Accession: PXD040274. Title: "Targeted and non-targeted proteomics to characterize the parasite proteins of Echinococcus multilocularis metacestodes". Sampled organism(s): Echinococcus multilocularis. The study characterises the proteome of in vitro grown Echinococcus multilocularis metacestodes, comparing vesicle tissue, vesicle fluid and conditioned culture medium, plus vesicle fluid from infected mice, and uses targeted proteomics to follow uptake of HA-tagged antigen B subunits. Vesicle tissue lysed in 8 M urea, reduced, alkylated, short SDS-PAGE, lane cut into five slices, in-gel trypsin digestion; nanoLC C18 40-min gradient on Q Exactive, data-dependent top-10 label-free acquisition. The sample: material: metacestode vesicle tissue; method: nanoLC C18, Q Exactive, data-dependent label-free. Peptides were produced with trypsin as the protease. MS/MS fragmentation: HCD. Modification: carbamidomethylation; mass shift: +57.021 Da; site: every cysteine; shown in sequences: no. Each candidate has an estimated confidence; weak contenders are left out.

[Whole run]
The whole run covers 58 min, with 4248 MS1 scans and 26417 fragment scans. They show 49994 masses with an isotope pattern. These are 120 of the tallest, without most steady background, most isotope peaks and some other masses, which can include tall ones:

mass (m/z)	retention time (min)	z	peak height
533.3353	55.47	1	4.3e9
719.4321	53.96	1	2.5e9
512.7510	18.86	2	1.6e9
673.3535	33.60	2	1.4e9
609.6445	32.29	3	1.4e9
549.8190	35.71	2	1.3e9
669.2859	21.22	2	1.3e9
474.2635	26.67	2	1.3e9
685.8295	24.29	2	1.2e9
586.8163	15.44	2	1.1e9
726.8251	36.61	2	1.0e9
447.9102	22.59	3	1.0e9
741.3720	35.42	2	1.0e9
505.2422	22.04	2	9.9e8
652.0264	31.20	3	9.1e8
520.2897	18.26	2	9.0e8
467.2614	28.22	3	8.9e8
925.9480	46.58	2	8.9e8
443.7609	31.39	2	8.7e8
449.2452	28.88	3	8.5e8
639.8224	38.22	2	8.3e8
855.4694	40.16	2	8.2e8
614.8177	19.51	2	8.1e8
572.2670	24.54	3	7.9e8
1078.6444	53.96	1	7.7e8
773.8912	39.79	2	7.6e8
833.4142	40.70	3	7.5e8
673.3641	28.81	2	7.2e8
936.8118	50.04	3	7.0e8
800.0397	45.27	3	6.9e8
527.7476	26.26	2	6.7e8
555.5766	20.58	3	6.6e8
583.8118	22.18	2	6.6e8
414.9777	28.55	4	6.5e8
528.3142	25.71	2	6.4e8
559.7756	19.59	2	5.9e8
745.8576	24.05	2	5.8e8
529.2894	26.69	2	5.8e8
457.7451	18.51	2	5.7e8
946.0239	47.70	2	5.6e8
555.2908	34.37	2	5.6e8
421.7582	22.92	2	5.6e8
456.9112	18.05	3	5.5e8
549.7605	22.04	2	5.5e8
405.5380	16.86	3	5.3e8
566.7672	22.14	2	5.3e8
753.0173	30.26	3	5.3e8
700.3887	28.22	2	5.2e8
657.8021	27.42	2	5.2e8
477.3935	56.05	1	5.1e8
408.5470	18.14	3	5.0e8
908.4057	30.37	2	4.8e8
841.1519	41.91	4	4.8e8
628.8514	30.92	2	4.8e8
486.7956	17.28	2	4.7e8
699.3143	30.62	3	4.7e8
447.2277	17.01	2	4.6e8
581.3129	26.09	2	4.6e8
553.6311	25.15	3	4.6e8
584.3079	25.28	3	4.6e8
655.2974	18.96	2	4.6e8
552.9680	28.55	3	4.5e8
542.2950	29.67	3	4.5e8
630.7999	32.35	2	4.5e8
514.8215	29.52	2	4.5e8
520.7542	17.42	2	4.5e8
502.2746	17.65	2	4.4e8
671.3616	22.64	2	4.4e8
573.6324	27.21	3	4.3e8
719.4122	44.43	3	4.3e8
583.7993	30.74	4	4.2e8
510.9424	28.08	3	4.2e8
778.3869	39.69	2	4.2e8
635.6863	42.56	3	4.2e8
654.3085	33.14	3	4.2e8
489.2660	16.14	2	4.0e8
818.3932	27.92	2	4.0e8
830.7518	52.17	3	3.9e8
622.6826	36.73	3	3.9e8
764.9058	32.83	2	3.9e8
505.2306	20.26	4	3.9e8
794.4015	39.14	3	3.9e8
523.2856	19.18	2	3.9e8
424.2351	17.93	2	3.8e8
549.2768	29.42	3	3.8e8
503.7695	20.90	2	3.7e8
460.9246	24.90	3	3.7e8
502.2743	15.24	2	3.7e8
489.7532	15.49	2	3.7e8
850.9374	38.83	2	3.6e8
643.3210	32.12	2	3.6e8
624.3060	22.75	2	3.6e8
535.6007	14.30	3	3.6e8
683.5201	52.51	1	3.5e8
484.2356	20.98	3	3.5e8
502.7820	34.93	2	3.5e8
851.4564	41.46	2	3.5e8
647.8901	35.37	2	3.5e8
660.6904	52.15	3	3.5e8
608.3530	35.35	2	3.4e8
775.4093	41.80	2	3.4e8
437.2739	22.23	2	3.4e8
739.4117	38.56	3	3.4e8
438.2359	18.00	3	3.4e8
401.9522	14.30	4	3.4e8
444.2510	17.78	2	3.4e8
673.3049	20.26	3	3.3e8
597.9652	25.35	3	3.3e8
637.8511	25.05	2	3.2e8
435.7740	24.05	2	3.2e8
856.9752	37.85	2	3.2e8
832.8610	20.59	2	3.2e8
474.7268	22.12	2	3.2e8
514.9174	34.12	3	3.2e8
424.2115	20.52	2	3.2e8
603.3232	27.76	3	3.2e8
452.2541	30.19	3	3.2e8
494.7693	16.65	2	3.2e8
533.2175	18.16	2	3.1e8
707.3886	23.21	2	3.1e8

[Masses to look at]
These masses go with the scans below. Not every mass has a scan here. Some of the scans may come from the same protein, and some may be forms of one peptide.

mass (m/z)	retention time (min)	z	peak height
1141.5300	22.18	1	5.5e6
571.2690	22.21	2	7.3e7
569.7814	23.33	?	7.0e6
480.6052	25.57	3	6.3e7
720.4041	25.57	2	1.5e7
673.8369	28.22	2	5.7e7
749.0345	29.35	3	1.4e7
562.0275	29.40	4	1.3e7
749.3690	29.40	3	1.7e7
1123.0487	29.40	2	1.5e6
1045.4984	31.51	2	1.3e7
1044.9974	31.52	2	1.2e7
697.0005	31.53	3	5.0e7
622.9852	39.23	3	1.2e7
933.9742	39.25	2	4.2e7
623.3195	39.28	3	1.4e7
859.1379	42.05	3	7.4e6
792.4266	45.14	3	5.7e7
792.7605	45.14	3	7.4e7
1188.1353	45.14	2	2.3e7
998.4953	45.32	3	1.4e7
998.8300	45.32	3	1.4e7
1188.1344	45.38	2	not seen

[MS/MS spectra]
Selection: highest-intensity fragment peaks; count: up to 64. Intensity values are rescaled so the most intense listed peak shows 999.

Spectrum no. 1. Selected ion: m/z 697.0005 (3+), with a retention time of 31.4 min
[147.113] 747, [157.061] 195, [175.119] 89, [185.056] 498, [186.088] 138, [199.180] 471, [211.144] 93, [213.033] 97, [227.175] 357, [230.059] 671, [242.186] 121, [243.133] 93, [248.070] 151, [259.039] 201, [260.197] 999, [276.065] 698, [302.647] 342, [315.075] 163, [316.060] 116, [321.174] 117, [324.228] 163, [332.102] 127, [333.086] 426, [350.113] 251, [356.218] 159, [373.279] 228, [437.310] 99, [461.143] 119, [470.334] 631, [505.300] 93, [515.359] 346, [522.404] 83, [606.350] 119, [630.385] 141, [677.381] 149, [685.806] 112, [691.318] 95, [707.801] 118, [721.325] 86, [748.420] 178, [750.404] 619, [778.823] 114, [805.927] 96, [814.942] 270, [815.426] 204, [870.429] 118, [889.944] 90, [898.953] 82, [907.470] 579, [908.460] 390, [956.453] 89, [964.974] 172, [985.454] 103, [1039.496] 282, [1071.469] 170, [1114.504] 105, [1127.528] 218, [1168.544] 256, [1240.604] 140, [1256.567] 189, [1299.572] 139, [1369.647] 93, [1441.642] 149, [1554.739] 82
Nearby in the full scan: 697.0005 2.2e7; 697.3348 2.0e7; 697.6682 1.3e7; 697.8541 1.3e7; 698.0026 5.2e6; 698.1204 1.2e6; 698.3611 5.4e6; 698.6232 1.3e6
Annotated peaks: 260.197 y2, 147.113 y1, 276.065 b2, 750.404 y14++, 907.470 y17++, 199.180 internal-IL-CO, 333.086 b3, 227.175 internal-IL, 515.359 y5, 814.942 y15++, 373.279 y3, 964.974 y18++, 315.075 b3-H2O, 248.070 a2, 630.385 y6, 186.088 internal-GQ, 242.186 y2-H2O, 461.143 b4, 870.429 y16-NH3++, 778.823 b14-H2O++, 805.927 y15-H2O++, 691.318 p-NH3+++, 956.453 y18-NH3++, 898.953 y17-NH3++
Possible sequences:
- CDGQEGGLREEDIDAAILK - confident, 99%

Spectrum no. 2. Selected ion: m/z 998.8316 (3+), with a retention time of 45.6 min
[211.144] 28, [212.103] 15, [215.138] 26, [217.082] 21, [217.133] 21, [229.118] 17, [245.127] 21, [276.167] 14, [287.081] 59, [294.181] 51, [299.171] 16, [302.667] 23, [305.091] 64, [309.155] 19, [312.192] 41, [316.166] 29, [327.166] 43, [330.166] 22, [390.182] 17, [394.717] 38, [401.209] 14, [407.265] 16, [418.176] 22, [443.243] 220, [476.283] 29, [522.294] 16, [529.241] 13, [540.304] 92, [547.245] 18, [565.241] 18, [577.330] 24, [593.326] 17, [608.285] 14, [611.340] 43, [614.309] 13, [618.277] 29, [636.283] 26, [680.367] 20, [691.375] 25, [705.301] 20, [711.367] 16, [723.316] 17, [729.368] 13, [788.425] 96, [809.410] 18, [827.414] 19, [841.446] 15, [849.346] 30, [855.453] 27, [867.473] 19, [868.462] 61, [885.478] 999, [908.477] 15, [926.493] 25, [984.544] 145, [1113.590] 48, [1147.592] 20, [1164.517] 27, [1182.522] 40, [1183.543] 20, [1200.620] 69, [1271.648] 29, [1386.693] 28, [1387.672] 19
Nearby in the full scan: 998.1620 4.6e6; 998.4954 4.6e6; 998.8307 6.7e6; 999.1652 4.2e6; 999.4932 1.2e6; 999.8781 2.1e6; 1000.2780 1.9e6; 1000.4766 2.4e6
Annotated peaks: 885.478 y8, 443.243 y8++, 984.544 y9, 788.425 y7, 540.304 internal-PLTLD, 1200.620 y11, 305.091 b3, 287.081 b3-H2O, 294.181 internal-VPP, 1113.590 y10, 611.340 internal-PLTLDA, 312.192 internal-PLT, 1182.522 b12, 394.717 y7++, 316.166 internal-PFA, 476.283 y4, 1271.648 y12, 211.144 internal-PL, 1386.693 y13, 1164.517 b12-H2O, 215.138 internal-LT, 636.283 b6, 691.375 y6, 577.330 y5, 418.176 b4, 330.166 internal-TLD, 245.127 internal-PF, 217.082 internal-SE, 217.133 internal-PF-CO, 705.301 b7-H2O, 309.155 internal-PPN, 867.473 y8-H2O, 565.241 b5, 229.118 internal-LD, 390.182 a4, 723.316 b7, 212.103 internal-PN, 608.285 a6, 276.167 y2
Possible sequences:
- GSCIFASGSPFAPLTLDASEVPPNTSLTR isolated at M+2 - confident, 99%

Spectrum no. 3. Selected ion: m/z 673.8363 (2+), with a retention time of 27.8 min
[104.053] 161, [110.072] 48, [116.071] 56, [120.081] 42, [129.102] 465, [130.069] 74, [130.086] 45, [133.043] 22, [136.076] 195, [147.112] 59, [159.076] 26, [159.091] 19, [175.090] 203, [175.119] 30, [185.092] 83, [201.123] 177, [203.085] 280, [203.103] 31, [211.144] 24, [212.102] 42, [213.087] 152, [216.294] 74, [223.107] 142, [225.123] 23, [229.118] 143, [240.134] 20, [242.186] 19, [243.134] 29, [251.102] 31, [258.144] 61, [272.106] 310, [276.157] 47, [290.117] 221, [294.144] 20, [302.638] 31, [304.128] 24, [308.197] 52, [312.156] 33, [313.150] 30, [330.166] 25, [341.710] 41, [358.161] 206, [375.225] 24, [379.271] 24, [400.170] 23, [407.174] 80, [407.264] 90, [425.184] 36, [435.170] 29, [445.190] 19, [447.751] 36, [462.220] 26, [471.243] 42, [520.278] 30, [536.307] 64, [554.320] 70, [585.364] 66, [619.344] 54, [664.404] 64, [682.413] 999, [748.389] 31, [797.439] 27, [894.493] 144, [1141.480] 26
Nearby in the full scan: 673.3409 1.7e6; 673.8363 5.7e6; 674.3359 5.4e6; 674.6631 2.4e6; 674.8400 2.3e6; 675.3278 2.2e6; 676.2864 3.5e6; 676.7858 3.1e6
Annotated peaks: 682.413 y6, 129.102 y1-H2O, 272.106 b3-H2O, 203.085 b2, 290.117 b3, 175.090 a2, 136.076 imm(Y), 201.123 internal-VE-CO, 104.053 imm(M), 213.087 internal-PD, 894.493 y8, 229.118 internal-VE, 223.107 internal-SY-CO, 407.264 internal-PPLV, 185.092 internal-PD-CO, 585.364 y5, 664.404 y6-H2O, 536.307 internal-PPLVE, 258.144 y2-H2O, 147.112 y1, 619.344 internal-PDPPLV, 308.197 internal-PPL, 276.157 y2, 130.086 y1-NH3, 341.710 y6++, 447.751 y8++, 251.102 internal-SY, 520.278 y9-H2O++, 435.170 b4-H2O, 797.439 y7, 159.076 internal-AS, 211.144 internal-PL, 375.225 y3
Possible sequences:
- MASYPDPPLVEK - confident, 99%

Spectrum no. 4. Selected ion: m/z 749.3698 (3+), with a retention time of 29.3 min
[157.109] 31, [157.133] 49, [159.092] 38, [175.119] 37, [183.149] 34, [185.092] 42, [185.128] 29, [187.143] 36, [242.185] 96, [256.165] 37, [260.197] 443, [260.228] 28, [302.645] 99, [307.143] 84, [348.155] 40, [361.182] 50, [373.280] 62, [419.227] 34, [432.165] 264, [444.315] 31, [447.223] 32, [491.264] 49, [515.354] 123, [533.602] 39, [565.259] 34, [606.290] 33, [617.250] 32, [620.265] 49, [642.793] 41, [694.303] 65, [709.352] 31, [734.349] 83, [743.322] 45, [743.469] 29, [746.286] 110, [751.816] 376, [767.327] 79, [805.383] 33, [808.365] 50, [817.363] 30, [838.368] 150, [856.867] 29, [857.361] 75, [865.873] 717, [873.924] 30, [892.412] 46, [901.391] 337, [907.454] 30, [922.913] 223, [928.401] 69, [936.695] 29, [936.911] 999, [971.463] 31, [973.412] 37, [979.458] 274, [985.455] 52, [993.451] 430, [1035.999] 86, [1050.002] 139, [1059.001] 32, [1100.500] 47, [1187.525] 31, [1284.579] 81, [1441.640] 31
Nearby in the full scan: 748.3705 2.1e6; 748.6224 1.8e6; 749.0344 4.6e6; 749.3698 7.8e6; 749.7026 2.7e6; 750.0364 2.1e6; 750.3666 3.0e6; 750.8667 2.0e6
Annotated peaks: 936.911 b17++, 865.873 b15++, 260.197 y2, 993.451 b18++, 751.816 b13++, 901.391 b16++, 432.165 b3, 1050.002 b19++, 515.354 y5, 746.286 b6, 242.185 y2-H2O, 1035.999 y19-H2O++, 857.361 b15-NH3++, 928.401 b17-NH3++, 694.303 b12++, 373.280 y3, 808.365 b14++, 157.133 internal-AI-CO, 973.412 b9, 256.165 internal-AAI, 187.143 y3++, 565.259 b10++, 617.250 b5, 444.315 y4, 743.469 y7, 185.128 internal-AI, 856.867 b15-H2O++
Possible sequences:
- RCDGQEGGLREEDIDAAILK isolated at M+1 - confident, 99%

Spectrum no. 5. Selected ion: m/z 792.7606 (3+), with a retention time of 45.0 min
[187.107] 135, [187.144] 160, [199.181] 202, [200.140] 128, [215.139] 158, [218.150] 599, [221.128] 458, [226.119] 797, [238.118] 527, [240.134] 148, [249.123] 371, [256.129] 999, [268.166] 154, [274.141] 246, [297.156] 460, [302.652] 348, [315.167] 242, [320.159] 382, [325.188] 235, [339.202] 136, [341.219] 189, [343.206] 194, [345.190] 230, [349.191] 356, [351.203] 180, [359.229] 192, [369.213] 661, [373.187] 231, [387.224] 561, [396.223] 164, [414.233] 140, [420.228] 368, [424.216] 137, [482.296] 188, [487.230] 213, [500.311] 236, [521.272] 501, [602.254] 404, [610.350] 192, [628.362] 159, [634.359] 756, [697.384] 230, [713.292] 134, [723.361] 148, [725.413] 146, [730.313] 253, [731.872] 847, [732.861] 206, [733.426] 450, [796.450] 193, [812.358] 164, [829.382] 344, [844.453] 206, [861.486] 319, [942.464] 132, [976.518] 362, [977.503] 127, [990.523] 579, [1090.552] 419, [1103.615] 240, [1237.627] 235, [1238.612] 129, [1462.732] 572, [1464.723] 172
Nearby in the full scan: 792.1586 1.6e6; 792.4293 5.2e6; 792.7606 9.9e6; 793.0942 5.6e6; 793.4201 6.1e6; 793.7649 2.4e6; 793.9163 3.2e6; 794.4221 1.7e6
Annotated peaks: 256.129 b3-H2O, 731.872 y14++, 226.119 internal-PGA, 634.359 y6, 369.213 b4-H2O, 218.150 y2, 1462.732 y14, 387.224 b4, 521.272 y5, 733.426 y7, 1090.552 y10, 602.254 internal-PGAFND, 420.228 y4, 976.518 y9, 349.191 y3, 861.486 y8, 274.141 b3, 315.167 internal-GASV, 500.311 b5, 325.188 internal-VPGA, 1237.627 y11, 373.187 internal-PGAF, 697.384 b8-H2O, 487.230 internal-PGAFN, 844.453 y8-NH3, 796.450 b9-H2O, 610.350 b7-H2O, 359.229 a4, 341.219 internal-QVL, 482.296 b5-H2O, 187.144 internal-TL-CO, 628.362 b7, 215.139 internal-TL, 723.361 y14-NH3++, 187.107 internal-SV, 200.140 y2-H2O
Possible sequences:
- ATTLIGASVVPGAFNDQVLTAMAK isolated at M+1 - confident, 99%

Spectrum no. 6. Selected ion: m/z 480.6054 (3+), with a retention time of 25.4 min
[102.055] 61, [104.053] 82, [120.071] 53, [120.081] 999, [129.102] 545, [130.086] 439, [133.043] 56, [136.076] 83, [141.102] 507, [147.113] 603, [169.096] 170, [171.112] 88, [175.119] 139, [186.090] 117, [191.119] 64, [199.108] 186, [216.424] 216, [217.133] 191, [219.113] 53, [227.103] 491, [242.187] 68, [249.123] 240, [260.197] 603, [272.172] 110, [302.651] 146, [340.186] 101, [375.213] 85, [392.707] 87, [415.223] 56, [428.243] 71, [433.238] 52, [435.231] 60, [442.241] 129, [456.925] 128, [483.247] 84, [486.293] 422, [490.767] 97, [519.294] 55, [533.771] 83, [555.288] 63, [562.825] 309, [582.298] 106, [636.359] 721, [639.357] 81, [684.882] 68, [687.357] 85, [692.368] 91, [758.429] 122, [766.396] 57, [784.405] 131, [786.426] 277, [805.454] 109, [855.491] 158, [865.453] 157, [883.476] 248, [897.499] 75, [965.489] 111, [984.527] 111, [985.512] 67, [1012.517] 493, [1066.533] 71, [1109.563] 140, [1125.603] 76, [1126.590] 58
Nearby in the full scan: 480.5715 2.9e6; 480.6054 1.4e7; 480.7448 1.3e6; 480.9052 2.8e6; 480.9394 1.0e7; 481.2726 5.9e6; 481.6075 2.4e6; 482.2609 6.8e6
Annotated peaks: 120.081 imm(F), 636.359 y12++, 260.197 y2, 147.113 y1, 129.102 y1-H2O, 141.102 a2, 227.103 internal-PE, 130.086 y1-NH3, 486.293 y4, 562.825 y11++, 199.108 internal-PE-CO, 169.096 b2, 456.925 y13+++, 582.298 b12-NH3++, 340.186 internal-PEI, 375.213 internal-FAR, 897.499 y9, 242.187 y2-H2O, 684.882 y13++, 191.119 internal-FA-CO, 102.055 imm(E), 219.113 internal-FA
Possible sequences:
- APFARPAGSVPEIK - confident, 99%

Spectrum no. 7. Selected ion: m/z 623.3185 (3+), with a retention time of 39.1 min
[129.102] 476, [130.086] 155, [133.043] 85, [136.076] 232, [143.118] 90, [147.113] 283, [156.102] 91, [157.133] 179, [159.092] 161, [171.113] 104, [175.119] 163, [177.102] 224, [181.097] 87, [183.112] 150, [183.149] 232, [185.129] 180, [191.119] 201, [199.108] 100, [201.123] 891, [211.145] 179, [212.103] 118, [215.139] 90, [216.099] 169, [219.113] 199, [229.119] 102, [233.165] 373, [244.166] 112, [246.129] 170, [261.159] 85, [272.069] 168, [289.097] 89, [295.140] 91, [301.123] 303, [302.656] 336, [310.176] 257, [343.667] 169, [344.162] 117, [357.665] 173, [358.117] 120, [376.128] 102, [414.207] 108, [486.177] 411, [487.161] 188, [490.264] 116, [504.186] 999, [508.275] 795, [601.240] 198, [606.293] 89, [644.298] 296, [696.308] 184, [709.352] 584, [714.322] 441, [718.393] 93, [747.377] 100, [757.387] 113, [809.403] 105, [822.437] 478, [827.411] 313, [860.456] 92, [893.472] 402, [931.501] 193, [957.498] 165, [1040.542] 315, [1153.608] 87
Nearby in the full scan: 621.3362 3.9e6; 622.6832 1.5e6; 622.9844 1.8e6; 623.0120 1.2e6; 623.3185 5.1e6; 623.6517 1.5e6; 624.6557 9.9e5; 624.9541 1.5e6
Annotated peaks: 504.186 b4, 201.123 internal-LS, 508.275 y4, 709.352 y6, 822.437 y7, 129.102 y1-H2O, 714.322 b6, 486.177 b4-H2O, 893.472 y8, 233.165 internal-IF-CO, 302.656 y5-H2O++, 1040.542 y9, 827.411 b7, 147.113 y1, 310.176 y2, 136.076 imm(Y), 183.149 internal-PL-CO, 191.119 internal-FA-CO, 219.113 internal-FA, 601.240 b5, 487.161 b4-NH3, 696.308 b6-H2O, 185.129 internal-AL, 157.133 internal-AL-CO, 211.145 internal-PL, 246.129 y4-NH3++, 216.099 internal-SQ, 272.069 b2-NH3, 130.086 y1-NH3, 183.112 internal-LS-H2O, 358.117 b3-H2O, 212.103 internal-NP, 490.264 y4-H2O, 809.403 b7-H2O, 171.113 internal-PT-CO, 376.128 b3, 199.108 internal-PT, 289.097 b2, 181.097 internal-PT-H2O, 133.043 imm(C(cam)), 261.159 internal-IF
Possible sequences:
- QCSQPLIFALSNPTYK isolated at M+1 - confident, 99%

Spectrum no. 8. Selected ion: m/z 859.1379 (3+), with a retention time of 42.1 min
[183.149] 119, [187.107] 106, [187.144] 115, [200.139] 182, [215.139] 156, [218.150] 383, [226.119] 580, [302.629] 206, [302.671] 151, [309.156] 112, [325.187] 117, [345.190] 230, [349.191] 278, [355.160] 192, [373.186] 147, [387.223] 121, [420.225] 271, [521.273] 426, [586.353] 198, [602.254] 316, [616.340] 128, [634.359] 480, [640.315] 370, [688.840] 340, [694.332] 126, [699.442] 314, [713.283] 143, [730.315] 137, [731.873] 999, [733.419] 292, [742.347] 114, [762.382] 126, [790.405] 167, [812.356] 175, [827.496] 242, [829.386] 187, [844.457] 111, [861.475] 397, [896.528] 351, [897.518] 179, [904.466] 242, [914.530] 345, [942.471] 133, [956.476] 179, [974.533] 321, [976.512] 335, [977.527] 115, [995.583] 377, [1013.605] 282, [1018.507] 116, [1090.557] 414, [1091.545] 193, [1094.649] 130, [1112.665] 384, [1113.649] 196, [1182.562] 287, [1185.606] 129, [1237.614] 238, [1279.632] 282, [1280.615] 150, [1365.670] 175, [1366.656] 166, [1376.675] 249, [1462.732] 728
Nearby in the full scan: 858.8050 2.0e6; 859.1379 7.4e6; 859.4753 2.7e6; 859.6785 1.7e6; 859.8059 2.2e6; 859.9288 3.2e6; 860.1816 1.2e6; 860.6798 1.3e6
Annotated peaks: 731.873 y14++, 1462.732 y14, 226.119 internal-PGA, 634.359 y6, 521.273 y5, 1090.557 y10, 861.475 y8, 1112.665 b12, 218.150 y2, 995.583 b11-H2O, 896.528 b10-H2O, 914.530 b10, 976.512 y9, 602.254 internal-PGAFND, 699.442 b7, 733.419 y7, 1013.605 b11, 349.191 y3, 420.225 y4, 827.496 b9, 1237.614 y11, 586.353 b6, 200.139 b2, 1365.670 y13, 215.139 internal-TL, 373.186 internal-PGAF, 1094.649 b12-H2O, 616.340 y6-H2O, 387.223 internal-ATTL, 325.187 internal-VPGA, 187.144 internal-TL-CO, 844.457 y8-NH3, 187.107 internal-SV
Possible sequences:
- AKATTLIGASVVPGAFNDQVLTAMAK isolated at M+1 - confident, 99%

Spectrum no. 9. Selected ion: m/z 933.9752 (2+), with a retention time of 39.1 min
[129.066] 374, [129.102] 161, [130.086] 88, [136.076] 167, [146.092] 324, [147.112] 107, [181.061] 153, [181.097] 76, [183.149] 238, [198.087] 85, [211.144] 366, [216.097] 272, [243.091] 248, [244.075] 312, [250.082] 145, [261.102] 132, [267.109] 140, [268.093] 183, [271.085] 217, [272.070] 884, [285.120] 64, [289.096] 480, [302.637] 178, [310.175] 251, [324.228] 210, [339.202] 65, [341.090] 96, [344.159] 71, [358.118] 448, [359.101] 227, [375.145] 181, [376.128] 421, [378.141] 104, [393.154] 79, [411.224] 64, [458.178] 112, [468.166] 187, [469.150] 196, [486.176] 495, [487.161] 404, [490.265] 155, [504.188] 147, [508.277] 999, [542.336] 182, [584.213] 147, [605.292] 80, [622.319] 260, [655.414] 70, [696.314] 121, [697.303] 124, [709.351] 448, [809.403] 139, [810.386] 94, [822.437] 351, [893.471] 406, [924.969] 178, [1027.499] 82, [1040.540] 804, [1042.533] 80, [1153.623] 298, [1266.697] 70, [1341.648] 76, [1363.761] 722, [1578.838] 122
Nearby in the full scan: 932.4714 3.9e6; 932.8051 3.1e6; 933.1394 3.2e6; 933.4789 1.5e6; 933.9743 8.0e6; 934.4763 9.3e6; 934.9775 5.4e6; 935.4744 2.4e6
Annotated peaks: 508.277 y4, 272.070 b2-NH3, 1040.540 y9, 1363.761 y12, 486.176 b4-H2O, 289.096 b2, 709.351 y6, 358.118 b3-H2O, 376.128 b3, 893.471 y8, 487.161 b4-NH3, 211.144 internal-PL, 822.437 y7, 1153.623 y10, 216.097 internal-SQ, 622.319 y5, 310.175 y2, 183.149 internal-PL-CO, 359.101 b3-NH3, 271.085 b2-H2O, 324.228 internal-PLI, 542.336 internal-PLIFA, 924.969 p-H2O++, 136.076 imm(Y), 129.102 y1-H2O, 490.265 y4-H2O, 584.213 b5-NH3, 504.188 b4, 809.403 b7-H2O, 261.102 a2, 697.303 b6-NH3, 1578.838 y14, 696.314 b6-H2O, 147.112 y1, 810.386 b7-NH3, 130.086 y1-NH3, 198.087 internal-SQ-H2O, 1027.499 b9-H2O, 605.292 y5-NH3, 1266.697 y11, 655.414 internal-PLIFAL, 339.202 internal-QPL, 411.224 y3
Possible sequences:
- QCSQPLIFALSNPTYK - confident, 99%

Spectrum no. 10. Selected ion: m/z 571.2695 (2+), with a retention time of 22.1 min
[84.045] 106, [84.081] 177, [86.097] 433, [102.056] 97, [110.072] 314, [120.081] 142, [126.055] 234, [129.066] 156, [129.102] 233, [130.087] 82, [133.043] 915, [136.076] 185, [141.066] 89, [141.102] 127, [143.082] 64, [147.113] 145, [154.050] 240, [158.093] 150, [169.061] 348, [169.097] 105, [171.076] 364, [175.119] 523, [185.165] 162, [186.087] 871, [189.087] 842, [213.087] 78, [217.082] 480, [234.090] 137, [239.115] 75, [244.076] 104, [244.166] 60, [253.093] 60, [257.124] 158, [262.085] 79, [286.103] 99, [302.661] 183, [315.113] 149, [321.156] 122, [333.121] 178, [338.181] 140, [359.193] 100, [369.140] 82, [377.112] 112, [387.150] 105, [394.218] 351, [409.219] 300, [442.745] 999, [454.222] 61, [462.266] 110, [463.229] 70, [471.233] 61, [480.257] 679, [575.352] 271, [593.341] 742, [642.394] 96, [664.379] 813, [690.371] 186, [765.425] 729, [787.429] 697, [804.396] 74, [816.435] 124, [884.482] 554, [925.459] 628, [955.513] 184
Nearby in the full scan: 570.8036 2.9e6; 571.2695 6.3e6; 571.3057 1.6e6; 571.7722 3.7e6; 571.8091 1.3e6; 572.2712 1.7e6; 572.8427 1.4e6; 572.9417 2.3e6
Annotated peaks: 133.043 imm(C(cam)), 189.087 a2, 664.379 y6, 593.341 y5, 765.425 y7, 480.257 y4, 925.459 y8, 175.119 y1, 217.082 b2, 86.097 imm(L/I), 409.219 y3, 136.076 imm(Y), 333.121 internal-CTA, 158.093 y1-NH3, 315.113 internal-CTA-H2O, 338.181 y2, 234.090 internal-CT-CO, 321.156 y2-NH3, 377.112 b3, 84.045 imm(E-H2O), 244.076 internal-CT-H2O, 102.056 imm(E), 262.085 internal-CT, 463.229 y8++, 143.082 internal-AA, 454.222 y8-H2O++
Possible sequences:
- SECTALAAYR - confident, 99%
Likely co-fragmented peptide: GQAPPDLSTVR (2+, m/z 570.80): 186.087 b2, 257.124 b3, 462.266 y4, 575.352 y5, 787.429 y7, 884.482 y8

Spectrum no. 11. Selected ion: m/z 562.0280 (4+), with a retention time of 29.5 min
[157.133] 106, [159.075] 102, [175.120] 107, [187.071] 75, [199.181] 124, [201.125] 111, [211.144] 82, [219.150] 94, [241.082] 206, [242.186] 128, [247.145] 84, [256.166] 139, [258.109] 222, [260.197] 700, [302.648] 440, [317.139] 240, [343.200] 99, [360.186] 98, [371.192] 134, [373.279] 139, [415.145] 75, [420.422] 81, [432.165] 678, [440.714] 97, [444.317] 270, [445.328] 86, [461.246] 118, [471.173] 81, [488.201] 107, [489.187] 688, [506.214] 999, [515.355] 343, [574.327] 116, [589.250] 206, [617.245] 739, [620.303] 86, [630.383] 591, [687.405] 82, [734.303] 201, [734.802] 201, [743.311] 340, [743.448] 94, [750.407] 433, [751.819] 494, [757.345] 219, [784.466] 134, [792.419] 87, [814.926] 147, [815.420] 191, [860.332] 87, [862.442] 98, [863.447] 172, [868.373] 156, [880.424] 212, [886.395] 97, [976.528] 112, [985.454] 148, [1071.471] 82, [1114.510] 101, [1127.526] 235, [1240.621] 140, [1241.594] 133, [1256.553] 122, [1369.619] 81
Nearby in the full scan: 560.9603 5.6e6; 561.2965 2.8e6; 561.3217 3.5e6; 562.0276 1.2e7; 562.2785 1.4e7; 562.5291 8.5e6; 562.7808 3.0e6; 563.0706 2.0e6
Relative to scan 1, this peptide measures about 156.10 Da heavier. Shared peaks include that scan's y2, y3, y5, y6, y14++ and y15++. Moved by the same mass: that scan's b2 to 432.165 (b3 here), b3 to 489.187 (b4 here), b4 to 617.245 (b5 here).
Annotated peaks: 617.245 b5, 260.197 y2, 489.187 b4, 432.165 b3, 630.383 y6, 751.819 b13++, 750.407 y14++, 515.355 y5, 743.311 b13-NH3++, 444.317 y4, 317.139 b2, 258.109 internal-QE, 589.250 a5, 814.926 y15++, 256.166 internal-AAI, 373.279 y3, 371.192 internal-IDAA, 242.186 y2-H2O, 159.075 b2++, 860.332 b8, 471.173 b4-H2O, 187.071 internal-EG
Possible sequences:
- RCDGQEGGLREEDIDAAILK - confident, 99%

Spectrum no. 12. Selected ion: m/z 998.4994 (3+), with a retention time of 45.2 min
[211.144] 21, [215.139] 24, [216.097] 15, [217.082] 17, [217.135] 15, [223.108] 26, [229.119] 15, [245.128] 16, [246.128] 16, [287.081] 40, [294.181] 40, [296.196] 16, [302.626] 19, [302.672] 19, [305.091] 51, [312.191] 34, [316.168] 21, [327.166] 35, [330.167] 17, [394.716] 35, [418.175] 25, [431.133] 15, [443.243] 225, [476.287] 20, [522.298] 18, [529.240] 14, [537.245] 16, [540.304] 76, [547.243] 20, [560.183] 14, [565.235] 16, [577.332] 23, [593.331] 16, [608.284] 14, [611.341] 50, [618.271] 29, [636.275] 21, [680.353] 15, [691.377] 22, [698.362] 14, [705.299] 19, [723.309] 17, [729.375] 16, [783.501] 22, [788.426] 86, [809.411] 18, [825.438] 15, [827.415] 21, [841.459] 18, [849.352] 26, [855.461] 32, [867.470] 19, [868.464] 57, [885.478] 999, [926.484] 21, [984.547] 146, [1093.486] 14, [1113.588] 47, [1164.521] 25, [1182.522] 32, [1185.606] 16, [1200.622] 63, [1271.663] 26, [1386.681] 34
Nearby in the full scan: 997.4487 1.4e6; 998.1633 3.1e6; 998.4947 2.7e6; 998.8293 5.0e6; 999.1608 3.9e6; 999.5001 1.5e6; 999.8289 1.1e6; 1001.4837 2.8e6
Annotated peaks: 885.478 y8, 443.243 y8++, 984.547 y9, 788.426 y7, 540.304 internal-PLTLD, 1200.622 y11, 305.091 b3, 611.341 internal-PLTLDA, 1113.588 y10, 294.181 internal-VPP, 287.081 b3-H2O, 394.716 y7++, 1386.681 y13, 312.191 internal-PLT, 1182.522 b12, 618.271 b6-H2O, 849.352 b9-H2O, 1271.663 y12, 418.175 b4, 1164.521 b12-H2O, 215.139 internal-LT, 577.332 y5, 691.377 y6, 636.275 b6, 211.144 internal-PL, 476.287 y4, 705.299 b7-H2O, 867.470 y8-H2O, 330.167 internal-TLD, 723.309 b7, 217.082 internal-SE, 245.128 internal-PF, 229.119 internal-LD, 217.135 internal-PF-CO, 216.097 internal-NT, 608.284 a6
Possible sequences:
- GSCIFASGSPFAPLTLDASEVPPNTSLTR isolated at M+1 - confident, 99%

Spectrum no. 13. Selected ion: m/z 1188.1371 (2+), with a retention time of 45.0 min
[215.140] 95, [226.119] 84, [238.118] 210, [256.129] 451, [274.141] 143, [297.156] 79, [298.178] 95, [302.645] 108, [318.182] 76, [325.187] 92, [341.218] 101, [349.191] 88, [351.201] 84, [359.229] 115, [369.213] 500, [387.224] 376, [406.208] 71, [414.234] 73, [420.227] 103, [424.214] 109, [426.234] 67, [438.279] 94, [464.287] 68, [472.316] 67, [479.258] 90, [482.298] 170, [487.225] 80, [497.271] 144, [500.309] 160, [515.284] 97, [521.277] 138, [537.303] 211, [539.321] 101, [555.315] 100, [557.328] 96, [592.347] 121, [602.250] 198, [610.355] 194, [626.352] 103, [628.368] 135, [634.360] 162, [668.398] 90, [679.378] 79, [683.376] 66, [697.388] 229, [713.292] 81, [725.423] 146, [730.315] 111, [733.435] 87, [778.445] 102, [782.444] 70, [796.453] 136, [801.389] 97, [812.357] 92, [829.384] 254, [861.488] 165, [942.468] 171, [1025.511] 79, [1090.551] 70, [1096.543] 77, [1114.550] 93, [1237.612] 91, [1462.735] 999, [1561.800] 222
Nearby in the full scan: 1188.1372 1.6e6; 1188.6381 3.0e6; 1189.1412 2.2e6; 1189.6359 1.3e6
Annotated peaks: 1462.735 y14, 369.213 b4-H2O, 256.129 b3-H2O, 387.224 b4, 697.388 b8-H2O, 1561.800 y15, 610.355 b7-H2O, 482.298 b5-H2O, 861.488 y8, 634.360 y6, 500.309 b5, 274.141 b3, 521.277 y5, 796.453 b9-H2O, 628.368 b7, 359.229 a4, 420.227 y4, 341.218 internal-QVL, 539.321 b6-H2O, 557.328 b6, 215.140 internal-TL, 325.187 internal-VPGA, 349.191 y3, 733.435 y7, 226.119 internal-PGA, 1090.551 y10, 472.316 a5
Possible sequences:
- ATTLIGASVVPGAFNDQVLTAMAK - confident, 99%

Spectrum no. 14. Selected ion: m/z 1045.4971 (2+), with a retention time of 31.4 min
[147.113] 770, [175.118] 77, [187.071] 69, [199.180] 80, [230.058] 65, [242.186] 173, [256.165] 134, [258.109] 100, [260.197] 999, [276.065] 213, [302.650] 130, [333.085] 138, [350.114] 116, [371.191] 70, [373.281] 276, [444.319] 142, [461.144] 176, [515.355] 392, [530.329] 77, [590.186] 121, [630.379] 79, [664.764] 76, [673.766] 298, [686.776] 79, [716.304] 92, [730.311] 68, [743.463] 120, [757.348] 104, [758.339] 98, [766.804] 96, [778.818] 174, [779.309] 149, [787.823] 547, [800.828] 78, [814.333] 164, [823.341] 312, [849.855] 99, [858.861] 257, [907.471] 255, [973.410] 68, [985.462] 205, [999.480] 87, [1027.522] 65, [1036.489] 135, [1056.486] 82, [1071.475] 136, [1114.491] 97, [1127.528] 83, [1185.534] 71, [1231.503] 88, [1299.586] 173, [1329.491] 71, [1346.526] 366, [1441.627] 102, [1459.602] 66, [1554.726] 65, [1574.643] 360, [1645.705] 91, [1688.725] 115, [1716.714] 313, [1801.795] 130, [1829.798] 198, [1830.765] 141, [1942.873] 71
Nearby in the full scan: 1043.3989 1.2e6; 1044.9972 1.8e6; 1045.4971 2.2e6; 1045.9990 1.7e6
Annotated peaks: 260.197 y2, 147.113 y1, 787.823 b14++, 515.355 y5, 1346.526 b12, 1574.643 b14, 1716.714 b16, 823.341 b15++, 673.766 b12++, 373.281 y3, 858.861 b16++, 907.471 y17++, 276.065 b2, 1829.798 b17, 461.144 b4, 778.818 b14-H2O++, 242.186 y2-H2O, 814.333 b15-H2O++, 779.309 b14-NH3++, 444.319 y4, 333.085 b3, 1036.489 p-NH3++, 256.165 internal-AAI, 1801.795 a17, 590.186 b5, 743.463 y7, 1688.725 a16, 258.109 internal-QE, 849.855 b16-H2O++, 1231.503 b11, 630.379 y6, 664.764 b12-H2O++, 1942.873 b18, 1329.491 b12-NH3, 371.191 internal-IDAA, 187.071 internal-EG, 973.410 b9, 730.311 b13++, 1459.602 b13
Possible sequences:
- CDGQEGGLREEDIDAAILK isolated at M+1 - confident, 99%

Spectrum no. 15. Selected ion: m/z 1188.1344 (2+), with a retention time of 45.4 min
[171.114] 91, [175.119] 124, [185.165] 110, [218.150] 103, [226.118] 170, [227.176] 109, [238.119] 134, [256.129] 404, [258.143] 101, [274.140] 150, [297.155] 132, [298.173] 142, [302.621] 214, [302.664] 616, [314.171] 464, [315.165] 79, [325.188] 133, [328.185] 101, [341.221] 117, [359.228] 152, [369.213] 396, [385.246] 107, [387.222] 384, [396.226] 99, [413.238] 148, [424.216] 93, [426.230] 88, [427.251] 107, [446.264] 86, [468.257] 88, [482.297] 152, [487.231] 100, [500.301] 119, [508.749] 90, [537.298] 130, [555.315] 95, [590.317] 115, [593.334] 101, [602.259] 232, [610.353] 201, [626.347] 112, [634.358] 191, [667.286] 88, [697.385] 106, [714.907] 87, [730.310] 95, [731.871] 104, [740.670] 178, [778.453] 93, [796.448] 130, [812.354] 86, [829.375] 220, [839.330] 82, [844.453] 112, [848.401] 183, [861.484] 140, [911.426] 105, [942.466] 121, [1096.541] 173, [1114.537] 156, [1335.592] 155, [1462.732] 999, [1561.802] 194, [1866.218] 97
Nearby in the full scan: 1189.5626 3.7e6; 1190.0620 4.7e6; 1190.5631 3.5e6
Same precursor as scan 13 and at about the same time. Recurring here: that scan's b3, b4, y6, y8, y14 and y15.
Annotated peaks: 1462.732 y14, 256.129 b3-H2O, 369.213 b4-H2O, 387.222 b4, 602.259 internal-PGAFND, 610.353 b7-H2O, 1561.802 y15, 634.358 y6, 226.118 internal-PGA, 359.228 a4, 482.297 b5-H2O, 274.140 b3, 861.484 y8, 325.188 internal-VPGA, 796.448 b9-H2O, 844.453 y8-NH3, 385.246 internal-TLIG, 697.385 b8-H2O, 731.871 y14++, 218.150 y2, 258.143 internal-ASV, 487.231 internal-PGAFN, 315.165 internal-GASV
Possible sequences:
- ATTLIGASVVPGAFNDQVLTAMAK - fairly confident, 90%

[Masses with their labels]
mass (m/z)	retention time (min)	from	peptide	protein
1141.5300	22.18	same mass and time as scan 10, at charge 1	SECTALAAYR	Malic enzyme (A0A068YNF1)
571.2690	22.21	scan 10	SECTALAAYR	Malic enzyme (A0A068YNF1)
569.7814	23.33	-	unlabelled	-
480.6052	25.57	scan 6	APFARPAGSVPEIK	Malic enzyme (A0A068YNF1)
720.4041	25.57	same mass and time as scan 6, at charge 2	APFARPAGSVPEIK	Malic enzyme (A0A068YNF1)
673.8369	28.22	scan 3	MASYPDPPLVEK	Malic enzyme (A0A068YNF1)
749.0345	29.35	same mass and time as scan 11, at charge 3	RCDGQEGGLREEDIDAAILK	Malic enzyme (A0A068YNF1)
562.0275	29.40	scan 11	RCDGQEGGLREEDIDAAILK	Malic enzyme (A0A068YNF1)
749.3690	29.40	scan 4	RCDGQEGGLREEDIDAAILK isolated at M+1	Malic enzyme (A0A068YNF1)
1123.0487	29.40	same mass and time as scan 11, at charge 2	RCDGQEGGLREEDIDAAILK	Malic enzyme (A0A068YNF1)
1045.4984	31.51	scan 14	CDGQEGGLREEDIDAAILK isolated at M+1	Malic enzyme (A0A068YNF1)
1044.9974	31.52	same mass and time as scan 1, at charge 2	CDGQEGGLREEDIDAAILK	Malic enzyme (A0A068YNF1)
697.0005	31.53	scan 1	CDGQEGGLREEDIDAAILK	Malic enzyme (A0A068YNF1)
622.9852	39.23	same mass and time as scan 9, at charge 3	QCSQPLIFALSNPTYK	Malic enzyme (A0A068YNF1)
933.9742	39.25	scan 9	QCSQPLIFALSNPTYK	Malic enzyme (A0A068YNF1)
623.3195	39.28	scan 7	QCSQPLIFALSNPTYK isolated at M+1	Malic enzyme (A0A068YNF1)
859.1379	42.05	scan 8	AKATTLIGASVVPGAFNDQVLTAMAK isolated at M+1	Malic enzyme (A0A068YNF1)
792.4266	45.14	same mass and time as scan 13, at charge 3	ATTLIGASVVPGAFNDQVLTAMAK	Malic enzyme (A0A068YNF1)
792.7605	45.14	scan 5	ATTLIGASVVPGAFNDQVLTAMAK isolated at M+1	Malic enzyme (A0A068YNF1)
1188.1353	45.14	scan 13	ATTLIGASVVPGAFNDQVLTAMAK	Malic enzyme (A0A068YNF1)
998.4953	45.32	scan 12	GSCIFASGSPFAPLTLDASEVPPNTSLTR isolated at M+1	Malic enzyme (A0A068YNF1)
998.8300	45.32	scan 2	GSCIFASGSPFAPLTLDASEVPPNTSLTR isolated at M+2	Malic enzyme (A0A068YNF1)
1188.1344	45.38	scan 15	ATTLIGASVVPGAFNDQVLTAMAK	Malic enzyme (A0A068YNF1)

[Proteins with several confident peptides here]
- Scans 1, 2, 3, 4, 5, 6, 7, 8, 9, 10, 11, 12, 13, 14 and 15: 9 peptides of Malic enzyme (EmuJ_001145700, A0A068YNF1). These scans cover residues 419-432, 441-492, 496-524 and 608-639 of its 643 residues.